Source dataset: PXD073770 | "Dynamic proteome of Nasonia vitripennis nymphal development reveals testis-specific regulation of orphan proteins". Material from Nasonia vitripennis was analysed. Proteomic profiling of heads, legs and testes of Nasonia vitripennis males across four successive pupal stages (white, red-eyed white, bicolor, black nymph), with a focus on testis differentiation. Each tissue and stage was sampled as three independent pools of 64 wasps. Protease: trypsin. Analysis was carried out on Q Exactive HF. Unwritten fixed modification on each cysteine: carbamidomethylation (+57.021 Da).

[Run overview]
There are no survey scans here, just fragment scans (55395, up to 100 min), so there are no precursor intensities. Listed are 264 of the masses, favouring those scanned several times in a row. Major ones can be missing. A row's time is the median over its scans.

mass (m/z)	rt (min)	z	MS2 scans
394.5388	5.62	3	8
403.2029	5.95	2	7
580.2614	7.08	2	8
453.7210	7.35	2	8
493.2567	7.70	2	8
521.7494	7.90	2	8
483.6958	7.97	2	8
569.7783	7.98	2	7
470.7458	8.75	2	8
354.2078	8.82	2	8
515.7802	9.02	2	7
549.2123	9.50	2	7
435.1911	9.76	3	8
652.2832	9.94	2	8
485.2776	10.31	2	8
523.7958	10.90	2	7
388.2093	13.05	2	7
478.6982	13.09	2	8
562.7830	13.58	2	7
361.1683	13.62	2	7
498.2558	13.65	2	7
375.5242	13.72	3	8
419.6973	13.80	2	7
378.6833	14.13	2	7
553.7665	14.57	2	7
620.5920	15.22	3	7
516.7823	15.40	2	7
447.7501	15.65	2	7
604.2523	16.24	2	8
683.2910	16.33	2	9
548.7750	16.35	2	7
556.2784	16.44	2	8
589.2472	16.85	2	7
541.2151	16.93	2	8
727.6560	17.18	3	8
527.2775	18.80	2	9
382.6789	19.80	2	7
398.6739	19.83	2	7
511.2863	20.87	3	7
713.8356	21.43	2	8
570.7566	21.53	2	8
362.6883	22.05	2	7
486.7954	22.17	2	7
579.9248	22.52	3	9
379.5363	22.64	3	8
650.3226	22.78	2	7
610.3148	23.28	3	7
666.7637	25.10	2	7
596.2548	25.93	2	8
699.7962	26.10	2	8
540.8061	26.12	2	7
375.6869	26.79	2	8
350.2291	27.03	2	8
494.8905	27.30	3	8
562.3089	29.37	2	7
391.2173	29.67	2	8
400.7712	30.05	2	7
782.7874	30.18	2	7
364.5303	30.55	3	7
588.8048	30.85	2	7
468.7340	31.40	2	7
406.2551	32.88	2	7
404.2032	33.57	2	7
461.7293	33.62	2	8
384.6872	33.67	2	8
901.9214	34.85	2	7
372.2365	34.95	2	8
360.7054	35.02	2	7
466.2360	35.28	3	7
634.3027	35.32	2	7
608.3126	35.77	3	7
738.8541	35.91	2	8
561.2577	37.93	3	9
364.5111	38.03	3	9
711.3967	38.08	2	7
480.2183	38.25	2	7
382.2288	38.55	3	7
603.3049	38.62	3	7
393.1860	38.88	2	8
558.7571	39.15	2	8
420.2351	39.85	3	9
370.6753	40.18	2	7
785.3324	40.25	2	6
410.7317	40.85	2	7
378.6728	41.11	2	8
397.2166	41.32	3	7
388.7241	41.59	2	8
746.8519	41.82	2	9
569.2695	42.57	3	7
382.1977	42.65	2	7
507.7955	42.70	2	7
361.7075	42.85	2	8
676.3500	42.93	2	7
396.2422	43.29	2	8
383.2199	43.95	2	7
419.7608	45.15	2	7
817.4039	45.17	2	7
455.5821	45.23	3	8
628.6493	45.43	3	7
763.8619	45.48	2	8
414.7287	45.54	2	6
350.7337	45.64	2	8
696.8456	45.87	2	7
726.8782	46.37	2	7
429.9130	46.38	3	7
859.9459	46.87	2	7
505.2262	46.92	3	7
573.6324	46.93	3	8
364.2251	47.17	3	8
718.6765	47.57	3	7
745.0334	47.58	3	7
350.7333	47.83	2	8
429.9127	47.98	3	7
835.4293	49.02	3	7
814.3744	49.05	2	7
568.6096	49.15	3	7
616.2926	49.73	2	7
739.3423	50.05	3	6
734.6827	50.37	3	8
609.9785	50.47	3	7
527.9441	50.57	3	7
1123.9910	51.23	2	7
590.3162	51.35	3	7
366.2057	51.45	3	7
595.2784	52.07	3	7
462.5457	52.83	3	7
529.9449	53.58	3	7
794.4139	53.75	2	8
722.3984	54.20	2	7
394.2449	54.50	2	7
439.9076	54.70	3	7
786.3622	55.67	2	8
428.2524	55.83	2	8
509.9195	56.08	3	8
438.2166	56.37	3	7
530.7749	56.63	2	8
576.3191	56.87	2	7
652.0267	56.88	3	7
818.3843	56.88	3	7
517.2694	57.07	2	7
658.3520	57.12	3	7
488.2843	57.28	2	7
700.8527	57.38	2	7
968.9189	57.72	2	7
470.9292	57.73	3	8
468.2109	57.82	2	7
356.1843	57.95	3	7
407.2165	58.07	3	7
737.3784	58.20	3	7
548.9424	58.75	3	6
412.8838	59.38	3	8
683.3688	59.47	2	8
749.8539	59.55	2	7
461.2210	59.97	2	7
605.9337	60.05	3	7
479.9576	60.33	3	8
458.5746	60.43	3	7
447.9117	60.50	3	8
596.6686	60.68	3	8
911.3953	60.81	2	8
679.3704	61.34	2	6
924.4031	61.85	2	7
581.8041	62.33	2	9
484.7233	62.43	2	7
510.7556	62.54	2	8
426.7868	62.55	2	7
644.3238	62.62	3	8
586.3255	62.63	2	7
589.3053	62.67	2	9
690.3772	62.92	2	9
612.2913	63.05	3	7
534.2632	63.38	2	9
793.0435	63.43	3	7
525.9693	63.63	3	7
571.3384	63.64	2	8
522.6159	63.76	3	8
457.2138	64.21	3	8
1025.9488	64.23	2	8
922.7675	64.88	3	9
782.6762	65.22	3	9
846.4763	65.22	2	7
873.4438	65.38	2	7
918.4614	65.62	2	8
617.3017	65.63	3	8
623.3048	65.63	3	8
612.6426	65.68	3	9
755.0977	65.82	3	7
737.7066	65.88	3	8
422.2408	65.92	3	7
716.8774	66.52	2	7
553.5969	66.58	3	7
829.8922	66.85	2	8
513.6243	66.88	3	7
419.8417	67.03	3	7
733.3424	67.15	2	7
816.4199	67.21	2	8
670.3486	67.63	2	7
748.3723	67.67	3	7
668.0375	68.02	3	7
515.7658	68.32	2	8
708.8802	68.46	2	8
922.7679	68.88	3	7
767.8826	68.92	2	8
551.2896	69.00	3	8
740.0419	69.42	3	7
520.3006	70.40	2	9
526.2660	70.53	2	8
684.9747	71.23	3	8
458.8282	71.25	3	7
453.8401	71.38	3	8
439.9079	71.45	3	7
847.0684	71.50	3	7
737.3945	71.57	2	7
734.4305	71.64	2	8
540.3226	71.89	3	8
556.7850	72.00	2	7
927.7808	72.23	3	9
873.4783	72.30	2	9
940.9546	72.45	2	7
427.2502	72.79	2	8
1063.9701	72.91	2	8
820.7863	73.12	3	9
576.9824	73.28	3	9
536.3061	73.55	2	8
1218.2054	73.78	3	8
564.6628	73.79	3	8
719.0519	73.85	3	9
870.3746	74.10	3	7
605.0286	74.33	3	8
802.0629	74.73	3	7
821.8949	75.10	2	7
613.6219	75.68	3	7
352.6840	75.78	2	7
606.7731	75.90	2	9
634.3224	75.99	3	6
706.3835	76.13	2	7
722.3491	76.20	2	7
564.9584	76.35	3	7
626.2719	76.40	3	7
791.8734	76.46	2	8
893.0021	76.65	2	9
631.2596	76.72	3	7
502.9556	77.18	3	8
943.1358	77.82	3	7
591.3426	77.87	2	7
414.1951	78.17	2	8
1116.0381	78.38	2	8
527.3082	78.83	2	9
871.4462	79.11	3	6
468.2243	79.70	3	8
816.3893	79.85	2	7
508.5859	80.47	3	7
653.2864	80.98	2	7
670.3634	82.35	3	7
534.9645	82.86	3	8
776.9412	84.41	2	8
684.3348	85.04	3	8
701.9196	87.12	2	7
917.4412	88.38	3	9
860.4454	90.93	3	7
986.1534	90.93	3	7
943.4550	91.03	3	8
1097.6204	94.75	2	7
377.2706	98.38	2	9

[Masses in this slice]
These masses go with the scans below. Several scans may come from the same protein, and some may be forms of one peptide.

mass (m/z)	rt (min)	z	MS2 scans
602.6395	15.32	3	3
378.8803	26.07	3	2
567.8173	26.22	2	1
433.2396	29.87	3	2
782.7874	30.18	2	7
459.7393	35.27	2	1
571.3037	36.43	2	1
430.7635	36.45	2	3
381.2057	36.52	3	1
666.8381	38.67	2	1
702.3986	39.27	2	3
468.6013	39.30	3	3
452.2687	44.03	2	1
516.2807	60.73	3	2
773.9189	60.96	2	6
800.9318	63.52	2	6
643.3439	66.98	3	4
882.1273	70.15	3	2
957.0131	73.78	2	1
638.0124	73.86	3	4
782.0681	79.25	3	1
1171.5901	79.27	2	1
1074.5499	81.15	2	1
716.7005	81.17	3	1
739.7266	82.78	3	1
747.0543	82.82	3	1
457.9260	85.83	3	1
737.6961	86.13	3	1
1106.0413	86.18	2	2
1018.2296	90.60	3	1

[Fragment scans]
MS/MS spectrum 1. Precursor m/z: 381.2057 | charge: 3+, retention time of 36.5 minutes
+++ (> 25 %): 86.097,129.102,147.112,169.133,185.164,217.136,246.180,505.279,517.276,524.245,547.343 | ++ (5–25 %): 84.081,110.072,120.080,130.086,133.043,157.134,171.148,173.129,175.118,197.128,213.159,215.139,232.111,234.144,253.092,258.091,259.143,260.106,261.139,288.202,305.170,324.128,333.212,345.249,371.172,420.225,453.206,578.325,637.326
Annotated peaks: 147.112 [y1 +K], 246.180 [y2 +V], 345.249 [y3 +V], 173.129 [y3^2], 505.279 [y4 +C], 453.206 [b4], 524.245 [b5 +A], 637.326 [b6 +L], 129.102 [y1-H2O], 130.086 [y1-NH3], 324.128 [int HDA], 84.081 [imm K-NH3], 86.097 [imm L/I], 110.072 [imm H], 133.043 [imm C(cam)]
Proposed sequence: SIHDALCVVK (very high)

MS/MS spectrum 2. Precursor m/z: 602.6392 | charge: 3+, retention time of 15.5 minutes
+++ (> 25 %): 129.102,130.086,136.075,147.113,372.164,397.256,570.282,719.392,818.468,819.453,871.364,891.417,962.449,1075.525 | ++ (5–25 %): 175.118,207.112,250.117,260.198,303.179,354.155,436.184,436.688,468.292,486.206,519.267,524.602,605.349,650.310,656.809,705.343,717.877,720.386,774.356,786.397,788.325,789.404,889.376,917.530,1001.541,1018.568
Annotated peaks: 147.113 [y1 +K], 260.198 [y2 +L], 397.256 [y3 +H], 468.292 [y4 +A], 605.349 [y5 +H], 303.179 [y5^2], 719.392 [y6 +N], 818.468 [y7 +V], 917.530 [y8 +V], 1018.568 [y9 +T], 717.877 [y13^2], 786.397 [y14^2 +H], 524.602 [y14^3], 372.164 [b3 +AYH], 486.206 [b4 +N], 788.325 [b7 +SSQ], 889.376 [b8 +T], 705.343 [b13^2], 129.102 [y1-H2O], 130.086 [y1-NH3], 1001.541 [y9-NH3], 354.155 [b3-H2O], 871.364 [b8-H2O], 436.184 [b8-H2O^2], 436.688 [b8-NH3^2], 207.112 [a2], 136.075 [imm Y]
Proposed sequence: AYHNSSQTVVNHAHLK (very high)

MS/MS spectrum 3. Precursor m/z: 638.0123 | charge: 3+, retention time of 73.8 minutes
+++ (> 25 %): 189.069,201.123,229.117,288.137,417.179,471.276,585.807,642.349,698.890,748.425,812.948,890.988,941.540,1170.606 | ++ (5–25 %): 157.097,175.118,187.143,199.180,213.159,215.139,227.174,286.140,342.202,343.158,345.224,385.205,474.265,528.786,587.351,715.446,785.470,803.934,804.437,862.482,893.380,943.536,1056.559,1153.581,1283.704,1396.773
Annotated peaks: 175.118 [y1 +R], 345.224 [y3 +GI], 474.265 [y4 +E], 587.351 [y5 +L], 715.446 [y6 +K], 941.540 [y8 +PE], 471.276 [y8^2], 1056.559 [y9 +D], 528.786 [y9^2], 1170.606 [y10 +N], 585.807 [y10^2], 642.349 [y11^2 +I], 1396.773 [y12 +L], 698.890 [y12^2], 748.425 [y13^2 +V], 812.948 [y14^2 +E], 862.482 [y15^2 +V], 890.988 [y16^2 +G], 189.069 [b2 +MG], 288.137 [b3 +V], 417.179 [b4 +E], 1153.581 [y10-NH3], 803.934 [y14-H2O^2], 804.437 [y14-NH3^2], 157.097 [int GV], 199.180 [int LI-CO], 201.123 [int VE-CO], 213.159 [int VL], 227.174 [int LI], 229.117 [int VE], 286.140 [int GVE], 342.202 [int EVL], 343.158 [int IND], 385.205 [int GVEV]
Proposed sequence: MGVEVLINDPEKLEGIR (very high)

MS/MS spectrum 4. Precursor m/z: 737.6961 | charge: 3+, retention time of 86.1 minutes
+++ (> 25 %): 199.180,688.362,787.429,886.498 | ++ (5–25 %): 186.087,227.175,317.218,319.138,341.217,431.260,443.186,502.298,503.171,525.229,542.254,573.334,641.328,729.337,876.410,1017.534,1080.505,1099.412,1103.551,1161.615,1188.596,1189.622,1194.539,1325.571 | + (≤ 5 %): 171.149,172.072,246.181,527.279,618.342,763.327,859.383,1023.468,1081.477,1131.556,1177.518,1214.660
Annotated peaks: 246.181 [y2 +VK], 317.218 [y3 +A], 431.260 [y4 +N], 502.298 [y5 +A], 573.334 [y6 +A], 688.362 [y7 +D], 787.429 [y8 +V], 886.498 [y9 +V], 1017.534 [y10 +M], 1188.596 [y12 +GN], 227.175 [b2 +II], 341.217 [b3 +N], 527.279 [b5 +AD], 729.337 [b7 +SD], 876.410 [b8 +F], 1023.468 [b9 +F], 1080.505 [b10 +G], 1194.539 [b11 +N], 1325.571 [b12 +M], 859.383 [b8-NH3], 1177.518 [b11-NH3], 199.180 [a2], 172.072 [int GN], 186.087 [int NA], 319.138 [int FGN]
Proposed sequence: IINADSDFFGNMVVDAANAVK (very high)

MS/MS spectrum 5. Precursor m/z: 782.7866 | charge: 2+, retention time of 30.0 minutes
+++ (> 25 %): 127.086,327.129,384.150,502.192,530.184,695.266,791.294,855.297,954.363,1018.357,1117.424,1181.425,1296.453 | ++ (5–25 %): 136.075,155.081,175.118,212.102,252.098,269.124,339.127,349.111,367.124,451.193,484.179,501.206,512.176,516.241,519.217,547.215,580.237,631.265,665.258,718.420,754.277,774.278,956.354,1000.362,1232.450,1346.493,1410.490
Annotated peaks: 175.118 [y1 +R], 451.193 [y3 +M[Oxidation]E], 580.237 [y4 +E], 695.266 [y5 +D], 855.297 [y6 +C], 1018.357 [y7 +Y], 1181.425 [y8 +Y], 1296.453 [y9 +D], 1410.490 [y10 +N], 754.277 [y11^2 +P], 155.081 [b2 +GP], 269.124 [b3 +N], 384.150 [b4 +D], 547.215 [b5 +Y], 516.241 [y4-CH4SO], 631.265 [y5-CH4SO], 791.294 [y6-CH4SO], 954.363 [y7-CH4SO], 1000.362 [y7-H2O], 1117.424 [y8-CH4SO], 1232.450 [y9-CH4SO], 1346.493 [y10-CH4SO], 252.098 [b3-NH3], 367.124 [b4-NH3], 530.184 [b5-NH3], 127.086 [a2], 519.217 [a5], 774.278 [p-NH3^2], 212.102 [int PN], 327.129 [int PND], 136.075 [imm Y]
Proposed sequence: GPNDYYCDEM[Oxidation]ER (very high)

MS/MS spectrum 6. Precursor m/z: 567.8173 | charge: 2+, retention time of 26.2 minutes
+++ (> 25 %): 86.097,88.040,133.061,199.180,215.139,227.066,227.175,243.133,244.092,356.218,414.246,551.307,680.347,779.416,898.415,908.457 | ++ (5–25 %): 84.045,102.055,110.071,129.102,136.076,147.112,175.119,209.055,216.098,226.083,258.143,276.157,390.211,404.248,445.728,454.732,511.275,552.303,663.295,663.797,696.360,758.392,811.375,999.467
Annotated peaks: 175.119 [y1 +R], 414.246 [y4 +PAA], 551.307 [y5 +H], 276.157 [y5^2], 680.347 [y6 +E], 779.416 [y7 +V], 390.211 [y7^2], 908.457 [y8 +E], 454.732 [y8^2], 511.275 [y9^2 +L], 227.175 [b2 +LL], 356.218 [b3 +E], 445.728 [y8-H2O^2], 199.180 [a2], 215.139 [int LE-CO], 243.133 [int LE], 84.045 [imm E-H2O], 86.097 [imm L/I], 102.055 [imm E], 110.071 [imm H]
Proposed sequence: LLEVEHPAAR (very high)
Likely co-fragmented peptide: DQIENTTSDYEKEK, charge 3, m/z 567.26; its peaks: 147.112 [y1], 244.092 [b2], 404.248 [y3], 696.360 [y5], 898.415 [y7], 999.467 [y8]

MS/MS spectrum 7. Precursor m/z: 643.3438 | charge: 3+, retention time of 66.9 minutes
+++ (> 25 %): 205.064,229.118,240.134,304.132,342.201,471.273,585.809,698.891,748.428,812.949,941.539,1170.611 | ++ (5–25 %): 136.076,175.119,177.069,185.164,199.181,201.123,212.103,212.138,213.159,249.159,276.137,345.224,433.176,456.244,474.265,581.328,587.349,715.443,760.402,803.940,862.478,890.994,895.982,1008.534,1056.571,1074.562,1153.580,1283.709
Relative to scan 3, the neutral mass is about 15.99 Da heavier. Shared peaks include that scan's y9, y10, y10^2, y12^2, y13^2, y14^2, y15^2 and y16^2. Moved by the same mass: that scan's b2 to 205.064, b3 to 304.132, b4 to 433.176.
Annotated peaks: 175.119 [y1 +R], 345.224 [y3 +GI], 474.265 [y4 +E], 587.349 [y5 +L], 715.443 [y6 +K], 941.539 [y8 +PE], 471.273 [y8^2], 1056.571 [y9 +D], 1170.611 [y10 +N], 585.809 [y10^2], 698.891 [y12^2 +LI], 748.428 [y13^2 +V], 812.949 [y14^2 +E], 862.478 [y15^2 +V], 890.994 [y16^2 +G], 205.064 [b2 +M[Oxidation]G], 304.132 [b3 +V], 433.176 [b4 +E], 1153.580 [y10-NH3], 803.940 [y14-H2O^2], 240.134 [b3-CH4SO], 581.328 [b6-CH4SO], 177.069 [a2], 276.137 [a3], 185.164 [int VL-CO], 201.123 [int VE-CO], 213.159 [int VL], 229.118 [int VE], 342.201 [int EVL], 456.244 [int LIND]
Proposed sequence: M[Oxidation]GVEVLINDPEKLEGIR (very high)

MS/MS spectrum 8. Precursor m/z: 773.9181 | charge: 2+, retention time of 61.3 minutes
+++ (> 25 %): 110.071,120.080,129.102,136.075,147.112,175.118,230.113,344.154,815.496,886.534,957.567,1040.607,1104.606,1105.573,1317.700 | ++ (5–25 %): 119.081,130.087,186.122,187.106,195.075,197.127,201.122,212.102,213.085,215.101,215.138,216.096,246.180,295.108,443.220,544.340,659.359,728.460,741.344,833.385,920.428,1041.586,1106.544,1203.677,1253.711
Annotated peaks: 147.112 [y1 +K], 246.180 [y2 +V], 544.340 [y5 +ANI], 728.460 [y7 +AI], 815.496 [y8 +S], 886.534 [y9 +A], 957.567 [y10 +A], 1104.606 [y11 +M[Oxidation]], 1203.677 [y12 +V], 1317.700 [y13 +N], 659.359 [y13^2], 230.113 [b2 +TQ], 344.154 [b3 +N], 443.220 [b4 +V], 129.102 [y1-H2O], 130.087 [y1-NH3], 1040.607 [y11-CH4SO], 1253.711 [y13-CH4SO], 212.102 [b2-H2O], 213.085 [b2-NH3]
Proposed sequence: TQNVM[Oxidation]AASAIANIVK (very high)

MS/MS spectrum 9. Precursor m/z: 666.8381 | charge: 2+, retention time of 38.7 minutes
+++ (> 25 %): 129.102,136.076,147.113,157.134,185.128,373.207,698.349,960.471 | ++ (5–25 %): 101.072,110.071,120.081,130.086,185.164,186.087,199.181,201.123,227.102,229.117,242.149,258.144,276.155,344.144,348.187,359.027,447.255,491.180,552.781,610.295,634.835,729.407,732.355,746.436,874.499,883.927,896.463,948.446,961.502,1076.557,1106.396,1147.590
Annotated peaks: 147.113 [y1 +K], 276.155 [y2 +E], 373.207 [y3 +P], 729.407 [y6 +KLD], 552.781 [y9^2 +DM[Oxidation]I], 610.295 [y10^2 +D], 229.117 [b2 +ID], 344.144 [b3 +D], 491.180 [b4 +M[Oxidation]], 732.355 [b6 +IK], 960.471 [b8 +LD], 129.102 [y1-H2O], 130.086 [y1-NH3], 258.144 [y2-H2O], 896.463 [b8-CH4SO], 201.123 [a2], 634.835 [p-CH4SO^2]
Proposed sequence: IDDM[Oxidation]IKLDPEK (very high)
Likely co-fragmented peptide: AIADSGATVVVSGGK, charge 2, m/z 666.36; its peaks: 185.128 [b2], 348.187 [y4], 447.255 [y5], 746.436 [y8], 874.499 [y10], 1076.557 [y12], 1147.590 [y13]

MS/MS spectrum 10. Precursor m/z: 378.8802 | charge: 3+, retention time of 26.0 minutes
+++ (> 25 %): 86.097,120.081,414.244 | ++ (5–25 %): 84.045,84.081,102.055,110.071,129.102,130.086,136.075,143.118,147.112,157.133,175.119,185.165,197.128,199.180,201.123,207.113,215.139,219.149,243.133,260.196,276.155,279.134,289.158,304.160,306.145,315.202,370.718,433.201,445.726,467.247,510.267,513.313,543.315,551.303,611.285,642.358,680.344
The same neutral mass as scan 6, at another charge and at about the same time. Shared peaks include that scan's y1, y4, y5, y5^2 and y6.
Annotated peaks: 175.119 [y1 +R], 414.244 [y4 +PAA], 551.303 [y5 +H], 276.155 [y5^2], 680.344 [y6 +E], 445.726 [y8-H2O^2], 199.180 [a2], 84.045 [imm E-H2O], 86.097 [imm L/I], 102.055 [imm E], 110.071 [imm H]
Proposed sequence: LLEVEHPAAR (high)

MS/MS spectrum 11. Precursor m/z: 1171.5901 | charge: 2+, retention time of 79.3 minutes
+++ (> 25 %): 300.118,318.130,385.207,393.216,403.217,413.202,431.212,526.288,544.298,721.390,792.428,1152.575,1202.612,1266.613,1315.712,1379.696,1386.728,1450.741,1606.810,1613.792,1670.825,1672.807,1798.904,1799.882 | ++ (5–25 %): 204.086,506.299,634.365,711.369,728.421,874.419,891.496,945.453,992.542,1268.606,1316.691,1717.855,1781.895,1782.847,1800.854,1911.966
Annotated peaks: 393.216 [y3 +M[Oxidation]VK], 506.299 [y4 +L], 634.365 [y5 +Q], 721.390 [y6 +S], 792.428 [y7 +A], 891.496 [y8 +V], 992.542 [y9 +T], 1152.575 [y10 +C], 1266.613 [y11 +N], 1379.696 [y12 +L], 1450.741 [y13 +A], 1613.792 [y14 +Y], 1670.825 [y15 +G], 1911.966 [y17 +IQ], 318.130 [b3 +EST], 431.212 [b4 +I], 544.298 [b5 +I], 1202.612 [y11-CH4SO], 300.118 [b3-H2O], 413.202 [b4-H2O], 526.288 [b5-H2O], 711.369 [b7-H2O], 874.419 [b8-H2O], 403.217 [a4]
Proposed sequence: ESTIIQGYALNCTVASQLM[Oxidation]VK (very high)

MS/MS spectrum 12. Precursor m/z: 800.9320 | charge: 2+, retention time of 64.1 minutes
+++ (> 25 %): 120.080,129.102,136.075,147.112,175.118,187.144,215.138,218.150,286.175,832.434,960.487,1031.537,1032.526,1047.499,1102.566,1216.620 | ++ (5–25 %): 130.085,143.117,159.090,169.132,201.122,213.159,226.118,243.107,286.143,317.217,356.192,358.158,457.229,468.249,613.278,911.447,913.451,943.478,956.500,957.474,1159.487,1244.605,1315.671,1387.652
Annotated peaks: 147.112 [y1 +K], 218.150 [y2 +A], 317.217 [y3 +V], 832.434 [y8], 960.487 [y9 +Q], 1031.537 [y10 +A], 1102.566 [y11 +A], 1216.620 [y12 +N], 1315.671 [y13 +V], 215.138 [b2 +TL], 286.175 [b3 +A], 129.102 [y1-H2O], 130.085 [y1-NH3], 201.122 [y2-NH3], 943.478 [y9-NH3], 187.144 [a2], 213.159 [int LV], 356.192 [int AVNA]
Proposed sequence: TLAVNAAQDATDLVAK (very high)

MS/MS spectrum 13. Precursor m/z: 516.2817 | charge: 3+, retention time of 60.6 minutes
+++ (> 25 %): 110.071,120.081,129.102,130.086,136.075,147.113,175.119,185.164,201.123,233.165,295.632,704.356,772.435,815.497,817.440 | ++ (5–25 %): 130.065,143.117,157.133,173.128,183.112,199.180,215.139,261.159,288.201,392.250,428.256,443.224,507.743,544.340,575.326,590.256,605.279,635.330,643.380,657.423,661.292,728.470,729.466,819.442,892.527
Same neutral mass as scan 8, in a different charge state. The peaks in common include that scan's b4, y1, y5, y7 and y8.
Annotated peaks: 147.113 [y1 +K], 544.340 [y5], 657.423 [y6 +I], 728.470 [y7 +A], 815.497 [y8 +S], 443.224 [b4], 590.256 [b5 +M[Oxidation]], 661.292 [b6 +A], 129.102 [y1-H2O], 130.086 [y1-NH3]
Proposed sequence: TQNVM[Oxidation]AASAIANIVK (very high)

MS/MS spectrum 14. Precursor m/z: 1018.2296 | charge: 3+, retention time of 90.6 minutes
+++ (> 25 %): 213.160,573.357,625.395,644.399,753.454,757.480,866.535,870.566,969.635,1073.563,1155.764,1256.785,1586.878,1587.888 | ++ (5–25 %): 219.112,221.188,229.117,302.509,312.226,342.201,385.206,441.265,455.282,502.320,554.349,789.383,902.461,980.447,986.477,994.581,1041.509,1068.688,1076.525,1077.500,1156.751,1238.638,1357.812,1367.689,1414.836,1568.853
Annotated peaks: 502.320 [y4], 573.357 [y5 +A], 644.399 [y6 +A], 757.480 [y7 +I], 870.566 [y8 +I], 969.635 [y9 +V], 1068.688 [y10 +V], 1256.785 [y12 +TS], 1357.812 [y13 +T], 1414.836 [y14 +G], 1586.878 [y16 +GD], 213.160 [b2 +VL], 312.226 [b3 +V], 441.265 [b4 +E], 554.349 [b5 +L], 625.395 [b6 +A], 753.454 [b7 +Q], 866.535 [b8 +L], 994.581 [b9 +Q], 1238.638 [b11 +DE], 1367.689 [b12 +E], 1568.853 [y16-H2O], 229.117 [int VE], 342.201 [int LVE], 385.206 [int IAAE], 455.282 [int LVEL], 1587.888 [y16 iso1]
Proposed sequence: VLVELAQLQDEEVGDGTTSVVIIAAELLK (very high)

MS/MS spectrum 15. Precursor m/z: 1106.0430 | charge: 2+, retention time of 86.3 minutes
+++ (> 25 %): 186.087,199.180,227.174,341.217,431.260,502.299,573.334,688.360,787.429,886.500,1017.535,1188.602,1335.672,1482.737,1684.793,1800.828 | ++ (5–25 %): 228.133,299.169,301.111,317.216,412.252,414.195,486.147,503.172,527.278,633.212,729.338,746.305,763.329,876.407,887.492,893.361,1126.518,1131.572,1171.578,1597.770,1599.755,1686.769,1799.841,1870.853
The same neutral mass as scan 4, at another charge and at about the same time. The peaks in common include scan 4's y4, y5, y6, y7, y8, y9, y10 and y12.
Annotated peaks: 317.216 [y3 +AVK], 431.260 [y4 +N], 502.299 [y5 +A], 573.334 [y6 +A], 688.360 [y7 +D], 787.429 [y8 +V], 886.500 [y9 +V], 1017.535 [y10 +M], 1131.572 [y11 +N], 1188.602 [y12 +G], 1335.672 [y13 +F], 1482.737 [y14 +F], 1597.770 [y15 +D], 1684.793 [y16 +S], 1870.853 [y18 +AD], 227.174 [b2 +II], 341.217 [b3 +N], 412.252 [b4 +A], 527.278 [b5 +D], 729.338 [b7 +SD], 876.407 [b8 +F], 1171.578 [y12-NH3], 199.180 [a2], 186.087 [int NA], 228.133 [int IN], 299.169 [int INA], 301.111 [int NAD], 414.195 [int INAD]
Proposed sequence: IINADSDFFGNMVVDAANAVK (very high)

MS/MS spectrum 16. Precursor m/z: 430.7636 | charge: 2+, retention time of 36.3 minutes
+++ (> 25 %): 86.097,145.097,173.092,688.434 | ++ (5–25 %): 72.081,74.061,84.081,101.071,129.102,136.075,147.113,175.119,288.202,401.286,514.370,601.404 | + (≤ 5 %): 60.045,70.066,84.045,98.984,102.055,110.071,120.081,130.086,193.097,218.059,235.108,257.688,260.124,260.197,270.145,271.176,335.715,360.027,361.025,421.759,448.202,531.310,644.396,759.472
Annotated peaks: 175.119 [y1 +R], 288.202 [y2 +L], 401.286 [y3 +I], 514.370 [y4 +I], 257.688 [y4^2], 601.404 [y5 +S], 688.434 [y6 +S], 759.472 [y7 +A], 173.092 [b2 +TA], 260.124 [b3 +S], 271.176 [y2-NH3], 335.715 [y6-H2O^2], 74.061 [a1], 145.097 [a2], 421.759 [p-H2O^2], 60.045 [imm S], 86.097 [imm L/I]
Proposed sequence: TASSIILR (very high)

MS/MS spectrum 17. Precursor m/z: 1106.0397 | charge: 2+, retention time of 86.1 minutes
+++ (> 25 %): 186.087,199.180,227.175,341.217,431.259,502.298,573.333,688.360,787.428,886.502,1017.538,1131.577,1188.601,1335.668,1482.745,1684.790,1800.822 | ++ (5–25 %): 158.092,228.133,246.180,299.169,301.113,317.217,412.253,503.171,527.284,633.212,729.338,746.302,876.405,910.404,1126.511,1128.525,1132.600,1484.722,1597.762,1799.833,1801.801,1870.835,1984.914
The same neutral mass as scan 4, at another charge and at about the same time. Recurring here: that scan's y4, y5, y6, y7, y8, y9, y10 and y12.
Annotated peaks: 246.180 [y2 +VK], 317.217 [y3 +A], 431.259 [y4 +N], 502.298 [y5 +A], 573.333 [y6 +A], 688.360 [y7 +D], 787.428 [y8 +V], 886.502 [y9 +V], 1017.538 [y10 +M], 1131.577 [y11 +N], 1188.601 [y12 +G], 1335.668 [y13 +F], 1482.745 [y14 +F], 1597.762 [y15 +D], 1684.790 [y16 +S], 1799.833 [y17 +D], 1984.914 [y19 +NA], 227.175 [b2 +II], 341.217 [b3 +N], 412.253 [b4 +A], 527.284 [b5 +D], 729.338 [b7 +SD], 876.405 [b8 +F], 199.180 [a2], 158.092 [int NA-CO], 186.087 [int NA], 228.133 [int IN], 299.169 [int INA], 301.113 [int NAD], 1800.822 [y17 iso1]
Proposed sequence: IINADSDFFGNMVVDAANAVK (very high)

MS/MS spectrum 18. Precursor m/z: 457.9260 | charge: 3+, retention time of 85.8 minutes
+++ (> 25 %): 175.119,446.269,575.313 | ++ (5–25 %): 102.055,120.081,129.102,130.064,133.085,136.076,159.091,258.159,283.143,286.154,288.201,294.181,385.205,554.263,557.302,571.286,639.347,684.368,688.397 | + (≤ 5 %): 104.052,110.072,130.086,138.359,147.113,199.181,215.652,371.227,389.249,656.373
Annotated peaks: 175.119 [y1 +R], 288.201 [y2 +I], 389.249 [y3 +T], 446.269 [y4 +G], 575.313 [y5 +E], 688.397 [y6 +L], 286.154 [b2 +WV], 571.286 [b5 +GLD], 684.368 [b6 +L], 557.302 [y5-H2O], 258.159 [a2], 656.373 [a6], 385.205 [int VGLD], 102.055 [imm E], 159.091 [imm W]
Proposed sequence: WVGLDLLEGTIR (very high)

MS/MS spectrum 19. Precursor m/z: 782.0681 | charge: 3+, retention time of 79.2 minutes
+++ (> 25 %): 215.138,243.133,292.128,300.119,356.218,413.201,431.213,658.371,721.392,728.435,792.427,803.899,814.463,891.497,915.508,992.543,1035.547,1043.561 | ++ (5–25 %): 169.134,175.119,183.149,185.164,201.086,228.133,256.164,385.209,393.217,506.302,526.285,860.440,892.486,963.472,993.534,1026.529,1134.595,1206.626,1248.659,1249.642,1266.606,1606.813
Annotated peaks: 393.217 [y3 +M[Oxidation]VK], 506.302 [y4 +L], 721.392 [y6 +SQ], 792.427 [y7 +A], 891.497 [y8 +V], 992.543 [y9 +T], 1266.606 [y11 +NC], 431.213 [b4], 963.472 [b9], 1606.813 [y15-CH4SO], 300.119 [b3-H2O], 413.201 [b4-H2O], 526.285 [b5-H2O], 292.128 [int GYA]
Proposed sequence: ESTIIQGYALNCTVASQLM[Oxidation]VK with an M+2 precursor (high)

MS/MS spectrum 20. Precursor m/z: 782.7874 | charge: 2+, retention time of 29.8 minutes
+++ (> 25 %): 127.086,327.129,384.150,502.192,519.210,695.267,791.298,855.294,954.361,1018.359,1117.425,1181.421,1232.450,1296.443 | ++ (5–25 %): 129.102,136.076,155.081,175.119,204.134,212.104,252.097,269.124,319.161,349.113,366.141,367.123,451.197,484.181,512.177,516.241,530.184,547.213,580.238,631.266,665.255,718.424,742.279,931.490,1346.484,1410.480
The same precursor as scan 5 and at about the same time. Recurring here: scan 5's y3, y4, y5, y6, y7, y8, y9 and y10.
Annotated peaks: 175.119 [y1 +R], 451.197 [y3 +M[Oxidation]E], 580.238 [y4 +E], 695.267 [y5 +D], 855.294 [y6 +C], 1018.359 [y7 +Y], 1181.421 [y8 +Y], 1296.443 [y9 +D], 1410.480 [y10 +N], 155.081 [b2 +GP], 269.124 [b3 +N], 384.150 [b4 +D], 547.213 [b5 +Y], 516.241 [y4-CH4SO], 631.266 [y5-CH4SO], 791.298 [y6-CH4SO], 954.361 [y7-CH4SO], 1117.425 [y8-CH4SO], 1232.450 [y9-CH4SO], 1346.484 [y10-CH4SO], 252.097 [b3-NH3], 366.141 [b4-H2O], 367.123 [b4-NH3], 530.184 [b5-NH3], 127.086 [a2], 212.104 [int PN], 327.129 [int PND], 136.076 [imm Y]
Proposed sequence: GPNDYYCDEM[Oxidation]ER (very high)

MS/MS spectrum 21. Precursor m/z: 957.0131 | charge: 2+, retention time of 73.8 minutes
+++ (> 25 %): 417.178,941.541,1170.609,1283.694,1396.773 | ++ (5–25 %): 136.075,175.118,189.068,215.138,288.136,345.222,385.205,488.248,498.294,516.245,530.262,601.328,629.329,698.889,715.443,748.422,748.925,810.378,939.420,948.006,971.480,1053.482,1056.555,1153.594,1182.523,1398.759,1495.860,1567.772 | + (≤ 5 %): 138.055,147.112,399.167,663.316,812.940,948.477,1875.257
Annotated peaks: 175.118 [y1 +R], 345.222 [y3 +GI], 715.443 [y6 +KLE], 941.541 [y8 +PE], 1056.555 [y9 +D], 1170.609 [y10 +N], 1283.694 [y11 +I], 1396.773 [y12 +L], 698.889 [y12^2], 748.422 [y13^2 +V], 812.940 [y14^2 +E], 189.068 [b2 +MG], 288.136 [b3 +V], 417.178 [b4 +E], 516.245 [b5 +V], 629.329 [b6 +L], 971.480 [b9 +IND], 399.167 [b4-H2O], 488.248 [a5], 948.006 [p-NH3^2], 385.205 [int GVEV], 748.925 [y13^2 iso1]
Proposed sequence: MGVEVLINDPEKLEGIR with an M+1 precursor (very high)

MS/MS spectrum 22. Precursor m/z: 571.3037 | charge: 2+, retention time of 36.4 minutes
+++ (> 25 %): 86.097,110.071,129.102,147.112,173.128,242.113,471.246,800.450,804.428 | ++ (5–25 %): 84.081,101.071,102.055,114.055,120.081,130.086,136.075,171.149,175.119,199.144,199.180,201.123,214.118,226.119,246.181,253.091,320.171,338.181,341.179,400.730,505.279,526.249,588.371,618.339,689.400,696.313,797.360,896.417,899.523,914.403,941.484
Same neutral mass as scan 1, at another charge and at about the same time. The peaks in common include that scan's y1, y2 and y4.
Annotated peaks: 147.112 [y1 +K], 246.181 [y2 +V], 505.279 [y4 +CV], 689.400 [y6 +AL], 804.428 [y7 +D], 941.484 [y8 +H], 471.246 [y8^2], 201.123 [b2 +SI], 338.181 [b3 +H], 797.360 [b7], 129.102 [y1-H2O], 130.086 [y1-NH3], 320.171 [b3-H2O], 173.128 [a2], 171.149 [int VV-CO], 199.144 [int VV], 253.091 [int HD], 84.081 [imm K-NH3], 86.097 [imm L/I], 110.071 [imm H]
Proposed sequence: SIHDALCVVK (very high)

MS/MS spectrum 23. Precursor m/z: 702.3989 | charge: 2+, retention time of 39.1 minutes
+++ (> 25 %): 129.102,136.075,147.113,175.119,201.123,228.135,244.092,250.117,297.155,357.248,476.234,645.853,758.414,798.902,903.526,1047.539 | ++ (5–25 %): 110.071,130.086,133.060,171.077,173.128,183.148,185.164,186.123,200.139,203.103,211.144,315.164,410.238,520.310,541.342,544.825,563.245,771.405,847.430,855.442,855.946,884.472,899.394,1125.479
Annotated peaks: 147.113 [y1 +K], 357.248 [y3 +PI], 520.310 [y4 +Y], 903.526 [y8], 544.825 [y10^2 +GK], 645.853 [y12^2 +SD], 201.123 [b2 +IS], 771.405 [b8], 884.472 [b9 +L], 1047.539 [b10 +Y], 129.102 [y1-H2O], 130.086 [y1-NH3], 173.128 [a2], 136.075 [imm Y]
Proposed sequence: ISDGKGNVLYPIK (very high)

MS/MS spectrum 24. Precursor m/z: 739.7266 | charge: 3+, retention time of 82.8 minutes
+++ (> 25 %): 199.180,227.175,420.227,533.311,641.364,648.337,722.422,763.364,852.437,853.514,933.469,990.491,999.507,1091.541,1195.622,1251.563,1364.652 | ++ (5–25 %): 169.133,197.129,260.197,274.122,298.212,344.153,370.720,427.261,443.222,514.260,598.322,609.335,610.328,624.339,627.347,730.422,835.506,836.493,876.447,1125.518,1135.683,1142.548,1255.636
Annotated peaks: 260.197 [y2 +LK], 420.227 [y3 +C], 533.311 [y4 +L], 648.337 [y5 +D], 763.364 [y6 +D], 876.447 [y7 +I], 933.469 [y8 +G], 990.491 [y9 +G], 1091.541 [y10 +T], 1251.563 [y11 +C], 1364.652 [y12 +L], 227.175 [b2 +IL], 298.212 [b3 +A], 641.364 [b7], 853.514 [b9 +VI], 624.339 [b7-NH3], 722.422 [b8-H2O], 835.506 [b9-H2O], 836.493 [b9-NH3], 199.180 [a2], 274.122 [int LC], 344.153 [int TGAN]
Proposed sequence: ILATGANVILCTGGIDDLCLK (very high)

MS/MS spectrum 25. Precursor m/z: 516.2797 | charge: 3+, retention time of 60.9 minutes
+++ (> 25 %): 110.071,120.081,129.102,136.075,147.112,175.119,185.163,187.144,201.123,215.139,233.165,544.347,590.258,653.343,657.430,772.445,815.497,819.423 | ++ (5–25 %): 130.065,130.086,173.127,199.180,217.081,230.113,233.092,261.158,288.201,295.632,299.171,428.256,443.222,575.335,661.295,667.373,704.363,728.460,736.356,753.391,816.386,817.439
The same neutral mass as scan 8, at another charge and at about the same time. Shared peaks include that scan's b2, b4, y1, y5, y7 and y8.
Annotated peaks: 147.112 [y1 +K], 544.347 [y5], 657.430 [y6 +I], 728.460 [y7 +A], 815.497 [y8 +S], 230.113 [b2 +TQ], 443.222 [b4 +NV], 590.258 [b5 +M[Oxidation]], 661.295 [b6 +A], 129.102 [y1-H2O], 130.086 [y1-NH3], 299.171 [int IAN]
Proposed sequence: TQNVM[Oxidation]AASAIANIVK (very high)

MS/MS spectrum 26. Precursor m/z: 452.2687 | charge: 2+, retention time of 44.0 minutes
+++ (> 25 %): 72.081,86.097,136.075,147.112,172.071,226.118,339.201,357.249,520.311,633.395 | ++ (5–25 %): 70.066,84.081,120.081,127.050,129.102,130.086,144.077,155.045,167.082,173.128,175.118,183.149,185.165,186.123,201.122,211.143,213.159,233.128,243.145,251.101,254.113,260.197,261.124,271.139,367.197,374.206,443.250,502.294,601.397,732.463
Relative to scan 23, this peptide measures about 500.26 Da lighter. Shared peaks include that scan's y1, y3 and y4. Shifted by that mass: scan 23's b8 to 271.139 (b3 here).
Annotated peaks: 147.112 [y1 +K], 260.197 [y2 +I], 357.249 [y3 +P], 520.311 [y4 +Y], 633.395 [y5 +L], 732.463 [y6 +V], 172.071 [b2 +GN], 271.139 [b3 +V], 129.102 [y1-H2O], 130.086 [y1-NH3], 155.045 [b2-NH3], 254.113 [b3-NH3], 367.197 [b4-NH3], 144.077 [a2], 243.145 [a3], 183.149 [int PI-CO], 185.165 [int VL-CO], 211.143 [int PI], 213.159 [int VL], 233.128 [int YP-CO], 261.124 [int YP], 374.206 [int LYP], 70.066 [imm P], 72.081 [imm V], 84.081 [imm K-NH3], 86.097 [imm L/I], 136.075 [imm Y]
Proposed sequence: GNVLYPIK (very high)

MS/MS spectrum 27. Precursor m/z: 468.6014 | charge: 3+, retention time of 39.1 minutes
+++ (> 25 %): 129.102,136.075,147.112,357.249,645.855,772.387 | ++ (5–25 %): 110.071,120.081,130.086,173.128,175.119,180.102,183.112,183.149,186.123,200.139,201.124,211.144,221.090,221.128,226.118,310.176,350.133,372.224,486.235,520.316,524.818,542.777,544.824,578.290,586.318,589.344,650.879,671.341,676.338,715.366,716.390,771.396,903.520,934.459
The same neutral mass as scan 23, in a different charge state and at about the same time. Shared peaks include that scan's b2, b8, y1, y3, y4, y8, y10^2 and y12^2.
Annotated peaks: 147.112 [y1 +K], 357.249 [y3 +PI], 520.316 [y4 +Y], 903.520 [y8], 544.824 [y10^2 +GK], 645.855 [y12^2 +SD], 201.124 [b2 +IS], 771.396 [b8], 129.102 [y1-H2O], 130.086 [y1-NH3], 183.112 [b2-H2O], 173.128 [a2], 183.149 [int PI-CO], 186.123 [int GK], 211.144 [int PI], 136.075 [imm Y]
Proposed sequence: ISDGKGNVLYPIK (very high)

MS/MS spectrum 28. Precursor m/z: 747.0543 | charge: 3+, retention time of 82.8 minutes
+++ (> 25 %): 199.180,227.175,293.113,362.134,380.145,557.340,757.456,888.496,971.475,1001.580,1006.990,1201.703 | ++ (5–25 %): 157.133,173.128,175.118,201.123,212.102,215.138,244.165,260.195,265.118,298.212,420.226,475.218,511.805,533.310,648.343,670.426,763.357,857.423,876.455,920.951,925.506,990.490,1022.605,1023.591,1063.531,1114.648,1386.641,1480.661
Annotated peaks: nothing assigned
Proposed sequence: no reliable match

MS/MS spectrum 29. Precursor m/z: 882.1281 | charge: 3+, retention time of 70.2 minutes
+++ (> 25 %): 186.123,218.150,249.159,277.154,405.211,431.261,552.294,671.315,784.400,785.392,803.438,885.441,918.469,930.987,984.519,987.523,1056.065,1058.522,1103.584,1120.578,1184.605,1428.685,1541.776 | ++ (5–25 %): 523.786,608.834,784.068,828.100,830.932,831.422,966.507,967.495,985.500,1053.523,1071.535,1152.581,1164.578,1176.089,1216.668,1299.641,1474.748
Annotated peaks: 218.150 [y2 +AK], 431.261 [y4 +NV], 803.438 [y7 +CLV], 918.469 [y8 +D], 523.786 [y9^2 +K], 1103.584 [y10 +G], 552.294 [y10^2], 1216.668 [y11 +L], 608.834 [y11^2], 1474.748 [y13 +EE], 830.932 [y15^2 +SV], 930.987 [y17^2 +TV], 987.523 [y18^2 +L], 1056.065 [y19^2 +H], 1120.578 [y20^2 +E], 1184.605 [y21^2 +Q], 277.154 [b2 +YI], 405.211 [b3 +Q], 671.315 [b5 +EH], 784.400 [b6 +L], 885.441 [b7 +T], 984.519 [b8 +V], 1071.535 [b9 +S], 1299.641 [b11 +VE], 1428.685 [b12 +E], 1541.776 [b13 +L], 1164.578 [b20^2], 1176.089 [y21-NH3^2], 966.507 [b8-H2O], 967.495 [b8-NH3], 1053.523 [b9-H2O], 249.159 [a2], 186.123 [int GK]
Proposed sequence: YIQEHLTVSVEELGKDCLVNVAK (very high)

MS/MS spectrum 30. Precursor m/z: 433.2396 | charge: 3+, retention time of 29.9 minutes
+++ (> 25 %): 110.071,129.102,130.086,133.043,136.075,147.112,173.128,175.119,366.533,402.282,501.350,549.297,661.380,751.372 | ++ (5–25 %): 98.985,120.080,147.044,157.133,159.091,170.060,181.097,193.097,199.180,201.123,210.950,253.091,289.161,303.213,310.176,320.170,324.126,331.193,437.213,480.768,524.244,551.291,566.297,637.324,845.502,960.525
Compared with scan 1, the neutral mass is about 156.10 Da heavier. Recurring here: that scan's b5 and b6. Moved by the same mass: that scan's y1 to 303.213 (y2 here), y2 to 402.282 (y3 here), y3 to 501.350 (y4 here), y4 to 661.380 (y5 here).
Annotated peaks: 175.119 [y1 +R], 303.213 [y2 +K], 402.282 [y3 +V], 501.350 [y4 +V], 661.380 [y5 +C], 331.193 [y5^2], 845.502 [y7 +AL], 960.525 [y8 +D], 480.768 [y8^2], 549.297 [y9^2 +H], 366.533 [y9^3], 201.123 [b2 +SI], 524.244 [b5 +HDA], 637.324 [b6 +L], 320.170 [b3-H2O], 173.128 [a2], 253.091 [int HD], 437.213 [int IHDA], 110.071 [imm H], 133.043 [imm C(cam)]
Proposed sequence: SIHDALCVVKR (very high)

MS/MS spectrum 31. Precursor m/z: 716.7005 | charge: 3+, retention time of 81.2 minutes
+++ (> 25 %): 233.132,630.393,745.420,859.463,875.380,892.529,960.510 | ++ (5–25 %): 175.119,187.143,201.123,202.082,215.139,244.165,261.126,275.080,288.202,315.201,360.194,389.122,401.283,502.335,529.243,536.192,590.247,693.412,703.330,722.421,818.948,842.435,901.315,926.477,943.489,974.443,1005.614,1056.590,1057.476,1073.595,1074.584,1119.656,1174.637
Annotated peaks: 175.119 [y1 +R], 288.202 [y2 +L], 401.283 [y3 +I], 502.335 [y4 +T], 630.393 [y6 +GA], 745.420 [y7 +D], 859.463 [y8 +N], 960.510 [y9 +T], 1073.595 [y10 +I], 1174.637 [y11 +T], 261.126 [b2 +M[Oxidation]L], 360.194 [b3 +V], 590.247 [b5 +DD], 703.330 [b6 +I], 875.380 [b8 +GD], 974.443 [b9 +V], 842.435 [y8-NH3], 943.489 [y9-NH3], 1057.476 [b10-H2O], 233.132 [a2], 187.143 [int TI-CO], 201.123 [int VT], 215.139 [int TI]
Proposed sequence: M[Oxidation]LVDDIGDVTITNDGATILR (very high)

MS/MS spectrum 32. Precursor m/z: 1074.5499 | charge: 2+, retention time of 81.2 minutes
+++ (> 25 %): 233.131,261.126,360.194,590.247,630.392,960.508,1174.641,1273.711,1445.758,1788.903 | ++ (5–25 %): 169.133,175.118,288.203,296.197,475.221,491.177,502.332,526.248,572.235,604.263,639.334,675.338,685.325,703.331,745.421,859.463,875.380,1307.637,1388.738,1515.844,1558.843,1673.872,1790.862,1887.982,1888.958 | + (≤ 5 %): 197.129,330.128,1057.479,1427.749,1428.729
Same neutral mass as scan 31, in a different charge state and at about the same time. Shared peaks include scan 31's y1, y2, y4, y6, y7, y8, y9 and y11.
Annotated peaks: 175.118 [y1 +R], 288.203 [y2 +L], 502.332 [y4 +TI], 630.392 [y6 +GA], 745.421 [y7 +D], 859.463 [y8 +N], 960.508 [y9 +T], 1174.641 [y11 +TI], 1273.711 [y12 +V], 1388.738 [y13 +D], 1445.758 [y14 +G], 1558.843 [y15 +I], 1673.872 [y16 +D], 1788.903 [y17 +D], 261.126 [b2 +M[Oxidation]L], 360.194 [b3 +V], 475.221 [b4 +D], 590.247 [b5 +D], 703.331 [b6 +I], 875.380 [b8 +GD], 1427.749 [y14-H2O], 1428.729 [y14-NH3], 197.129 [b2-CH4SO], 296.197 [b3-CH4SO], 526.248 [b5-CH4SO], 572.235 [b5-H2O], 639.334 [b6-CH4SO], 685.325 [b6-H2O], 1057.479 [b10-H2O], 233.131 [a2], 675.338 [a6], 330.128 [int VDD]
Proposed sequence: M[Oxidation]LVDDIGDVTITNDGATILR (very high)

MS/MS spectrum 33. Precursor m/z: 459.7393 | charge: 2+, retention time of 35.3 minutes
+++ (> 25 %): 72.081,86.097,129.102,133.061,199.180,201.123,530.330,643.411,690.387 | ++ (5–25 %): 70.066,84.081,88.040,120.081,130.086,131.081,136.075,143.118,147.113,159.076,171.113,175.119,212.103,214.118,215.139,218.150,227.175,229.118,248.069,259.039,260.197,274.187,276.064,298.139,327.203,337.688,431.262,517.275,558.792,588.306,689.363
Annotated peaks: 147.113 [y1 +K], 218.150 [y2 +A], 431.262 [y4 +NV], 530.330 [y5 +V], 643.411 [y6 +L], 276.064 [b2 +DC], 129.102 [y1-H2O], 130.086 [y1-NH3], 201.123 [y2-NH3], 88.040 [a1], 248.069 [a2], 143.118 [int VA-CO], 171.113 [int VA], 214.118 [int VN], 327.203 [int LVN], 72.081 [imm V], 84.081 [imm K-NH3], 86.097 [imm L/I]
Proposed sequence: DCLVNVAK (very high)

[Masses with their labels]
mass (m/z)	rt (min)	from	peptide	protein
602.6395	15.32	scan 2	AYHNSSQTVVNHAHLK	T-complex protein 1 subunit alpha (A0A7M7G490)
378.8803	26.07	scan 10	LLEVEHPAAR	T-complex protein 1 subunit alpha (A0A7M7G490)
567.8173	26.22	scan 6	LLEVEHPAAR	T-complex protein 1 subunit alpha (A0A7M7G490)
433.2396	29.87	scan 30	SIHDALCVVKR	T-complex protein 1 subunit alpha (A0A7M7G490)
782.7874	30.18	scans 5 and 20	GPNDYYCDEM[Oxidation]ER	T-complex protein 1 subunit alpha (A0A7M7G490)
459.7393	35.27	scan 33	DCLVNVAK	T-complex protein 1 subunit alpha (A0A7M7G490)
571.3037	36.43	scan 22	SIHDALCVVK	T-complex protein 1 subunit alpha (A0A7M7G490)
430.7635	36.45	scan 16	TASSIILR	T-complex protein 1 subunit alpha (A0A7M7G490)
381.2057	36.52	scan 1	SIHDALCVVK	T-complex protein 1 subunit alpha (A0A7M7G490)
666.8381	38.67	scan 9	IDDM[Oxidation]IKLDPEK	T-complex protein 1 subunit alpha (A0A7M7G490)
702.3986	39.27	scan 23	ISDGKGNVLYPIK	T-complex protein 1 subunit alpha (A0A7M7G490)
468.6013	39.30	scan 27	ISDGKGNVLYPIK	T-complex protein 1 subunit alpha (A0A7M7G490)
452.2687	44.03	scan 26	GNVLYPIK	T-complex protein 1 subunit alpha (A0A7M7G490)
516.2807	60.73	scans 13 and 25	TQNVM[Oxidation]AASAIANIVK	T-complex protein 1 subunit alpha (A0A7M7G490)
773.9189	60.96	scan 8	TQNVM[Oxidation]AASAIANIVK	T-complex protein 1 subunit alpha (A0A7M7G490)
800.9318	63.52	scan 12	TLAVNAAQDATDLVAK	T-complex protein 1 subunit alpha (A0A7M7G490)
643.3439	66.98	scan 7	M[Oxidation]GVEVLINDPEKLEGIR	T-complex protein 1 subunit alpha (A0A7M7G490)
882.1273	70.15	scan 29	YIQEHLTVSVEELGKDCLVNVAK	T-complex protein 1 subunit alpha (A0A7M7G490)
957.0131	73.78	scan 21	MGVEVLINDPEKLEGIR with an M+1 precursor	T-complex protein 1 subunit alpha (A0A7M7G490)
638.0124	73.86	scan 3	MGVEVLINDPEKLEGIR	T-complex protein 1 subunit alpha (A0A7M7G490)
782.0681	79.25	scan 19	ESTIIQGYALNCTVASQLM[Oxidation]VK with an M+2 precursor	T-complex protein 1 subunit alpha (A0A7M7G490)
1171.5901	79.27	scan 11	ESTIIQGYALNCTVASQLM[Oxidation]VK	T-complex protein 1 subunit alpha (A0A7M7G490)
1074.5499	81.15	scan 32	M[Oxidation]LVDDIGDVTITNDGATILR	T-complex protein 1 subunit alpha (A0A7M7G490)
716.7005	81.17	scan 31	M[Oxidation]LVDDIGDVTITNDGATILR	T-complex protein 1 subunit alpha (A0A7M7G490)
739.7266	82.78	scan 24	ILATGANVILCTGGIDDLCLK	T-complex protein 1 subunit alpha (A0A7M7G490)
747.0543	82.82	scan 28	not assigned	-
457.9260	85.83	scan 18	WVGLDLLEGTIR	T-complex protein 1 subunit alpha (A0A7M7G490)
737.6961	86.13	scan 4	IINADSDFFGNMVVDAANAVK	T-complex protein 1 subunit alpha (A0A7M7G490)
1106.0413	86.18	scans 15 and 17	IINADSDFFGNMVVDAANAVK	T-complex protein 1 subunit alpha (A0A7M7G490)
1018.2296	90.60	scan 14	VLVELAQLQDEEVGDGTTSVVIIAAELLK	T-complex protein 1 subunit alpha (A0A7M7G490)

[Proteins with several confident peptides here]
- Scans 1, 2, 3, 4, 5, 6, 7, 8, 9, 10, 11, 12, 13, 14, 15, 16, 17, 18, 19, 20, 21, 22, 23, 24, 25, 26, 27, 29, 30, 31, 32 and 33: 20 peptides of T-complex protein 1 subunit alpha (100115577, A0A7M7G490). These scans cover residues 22-36, 47-105, 134-156, 163-196, 210-230, 251-267, 281-301, 374-404, 454-469, 472-499 and 530-540 of its 557 residues.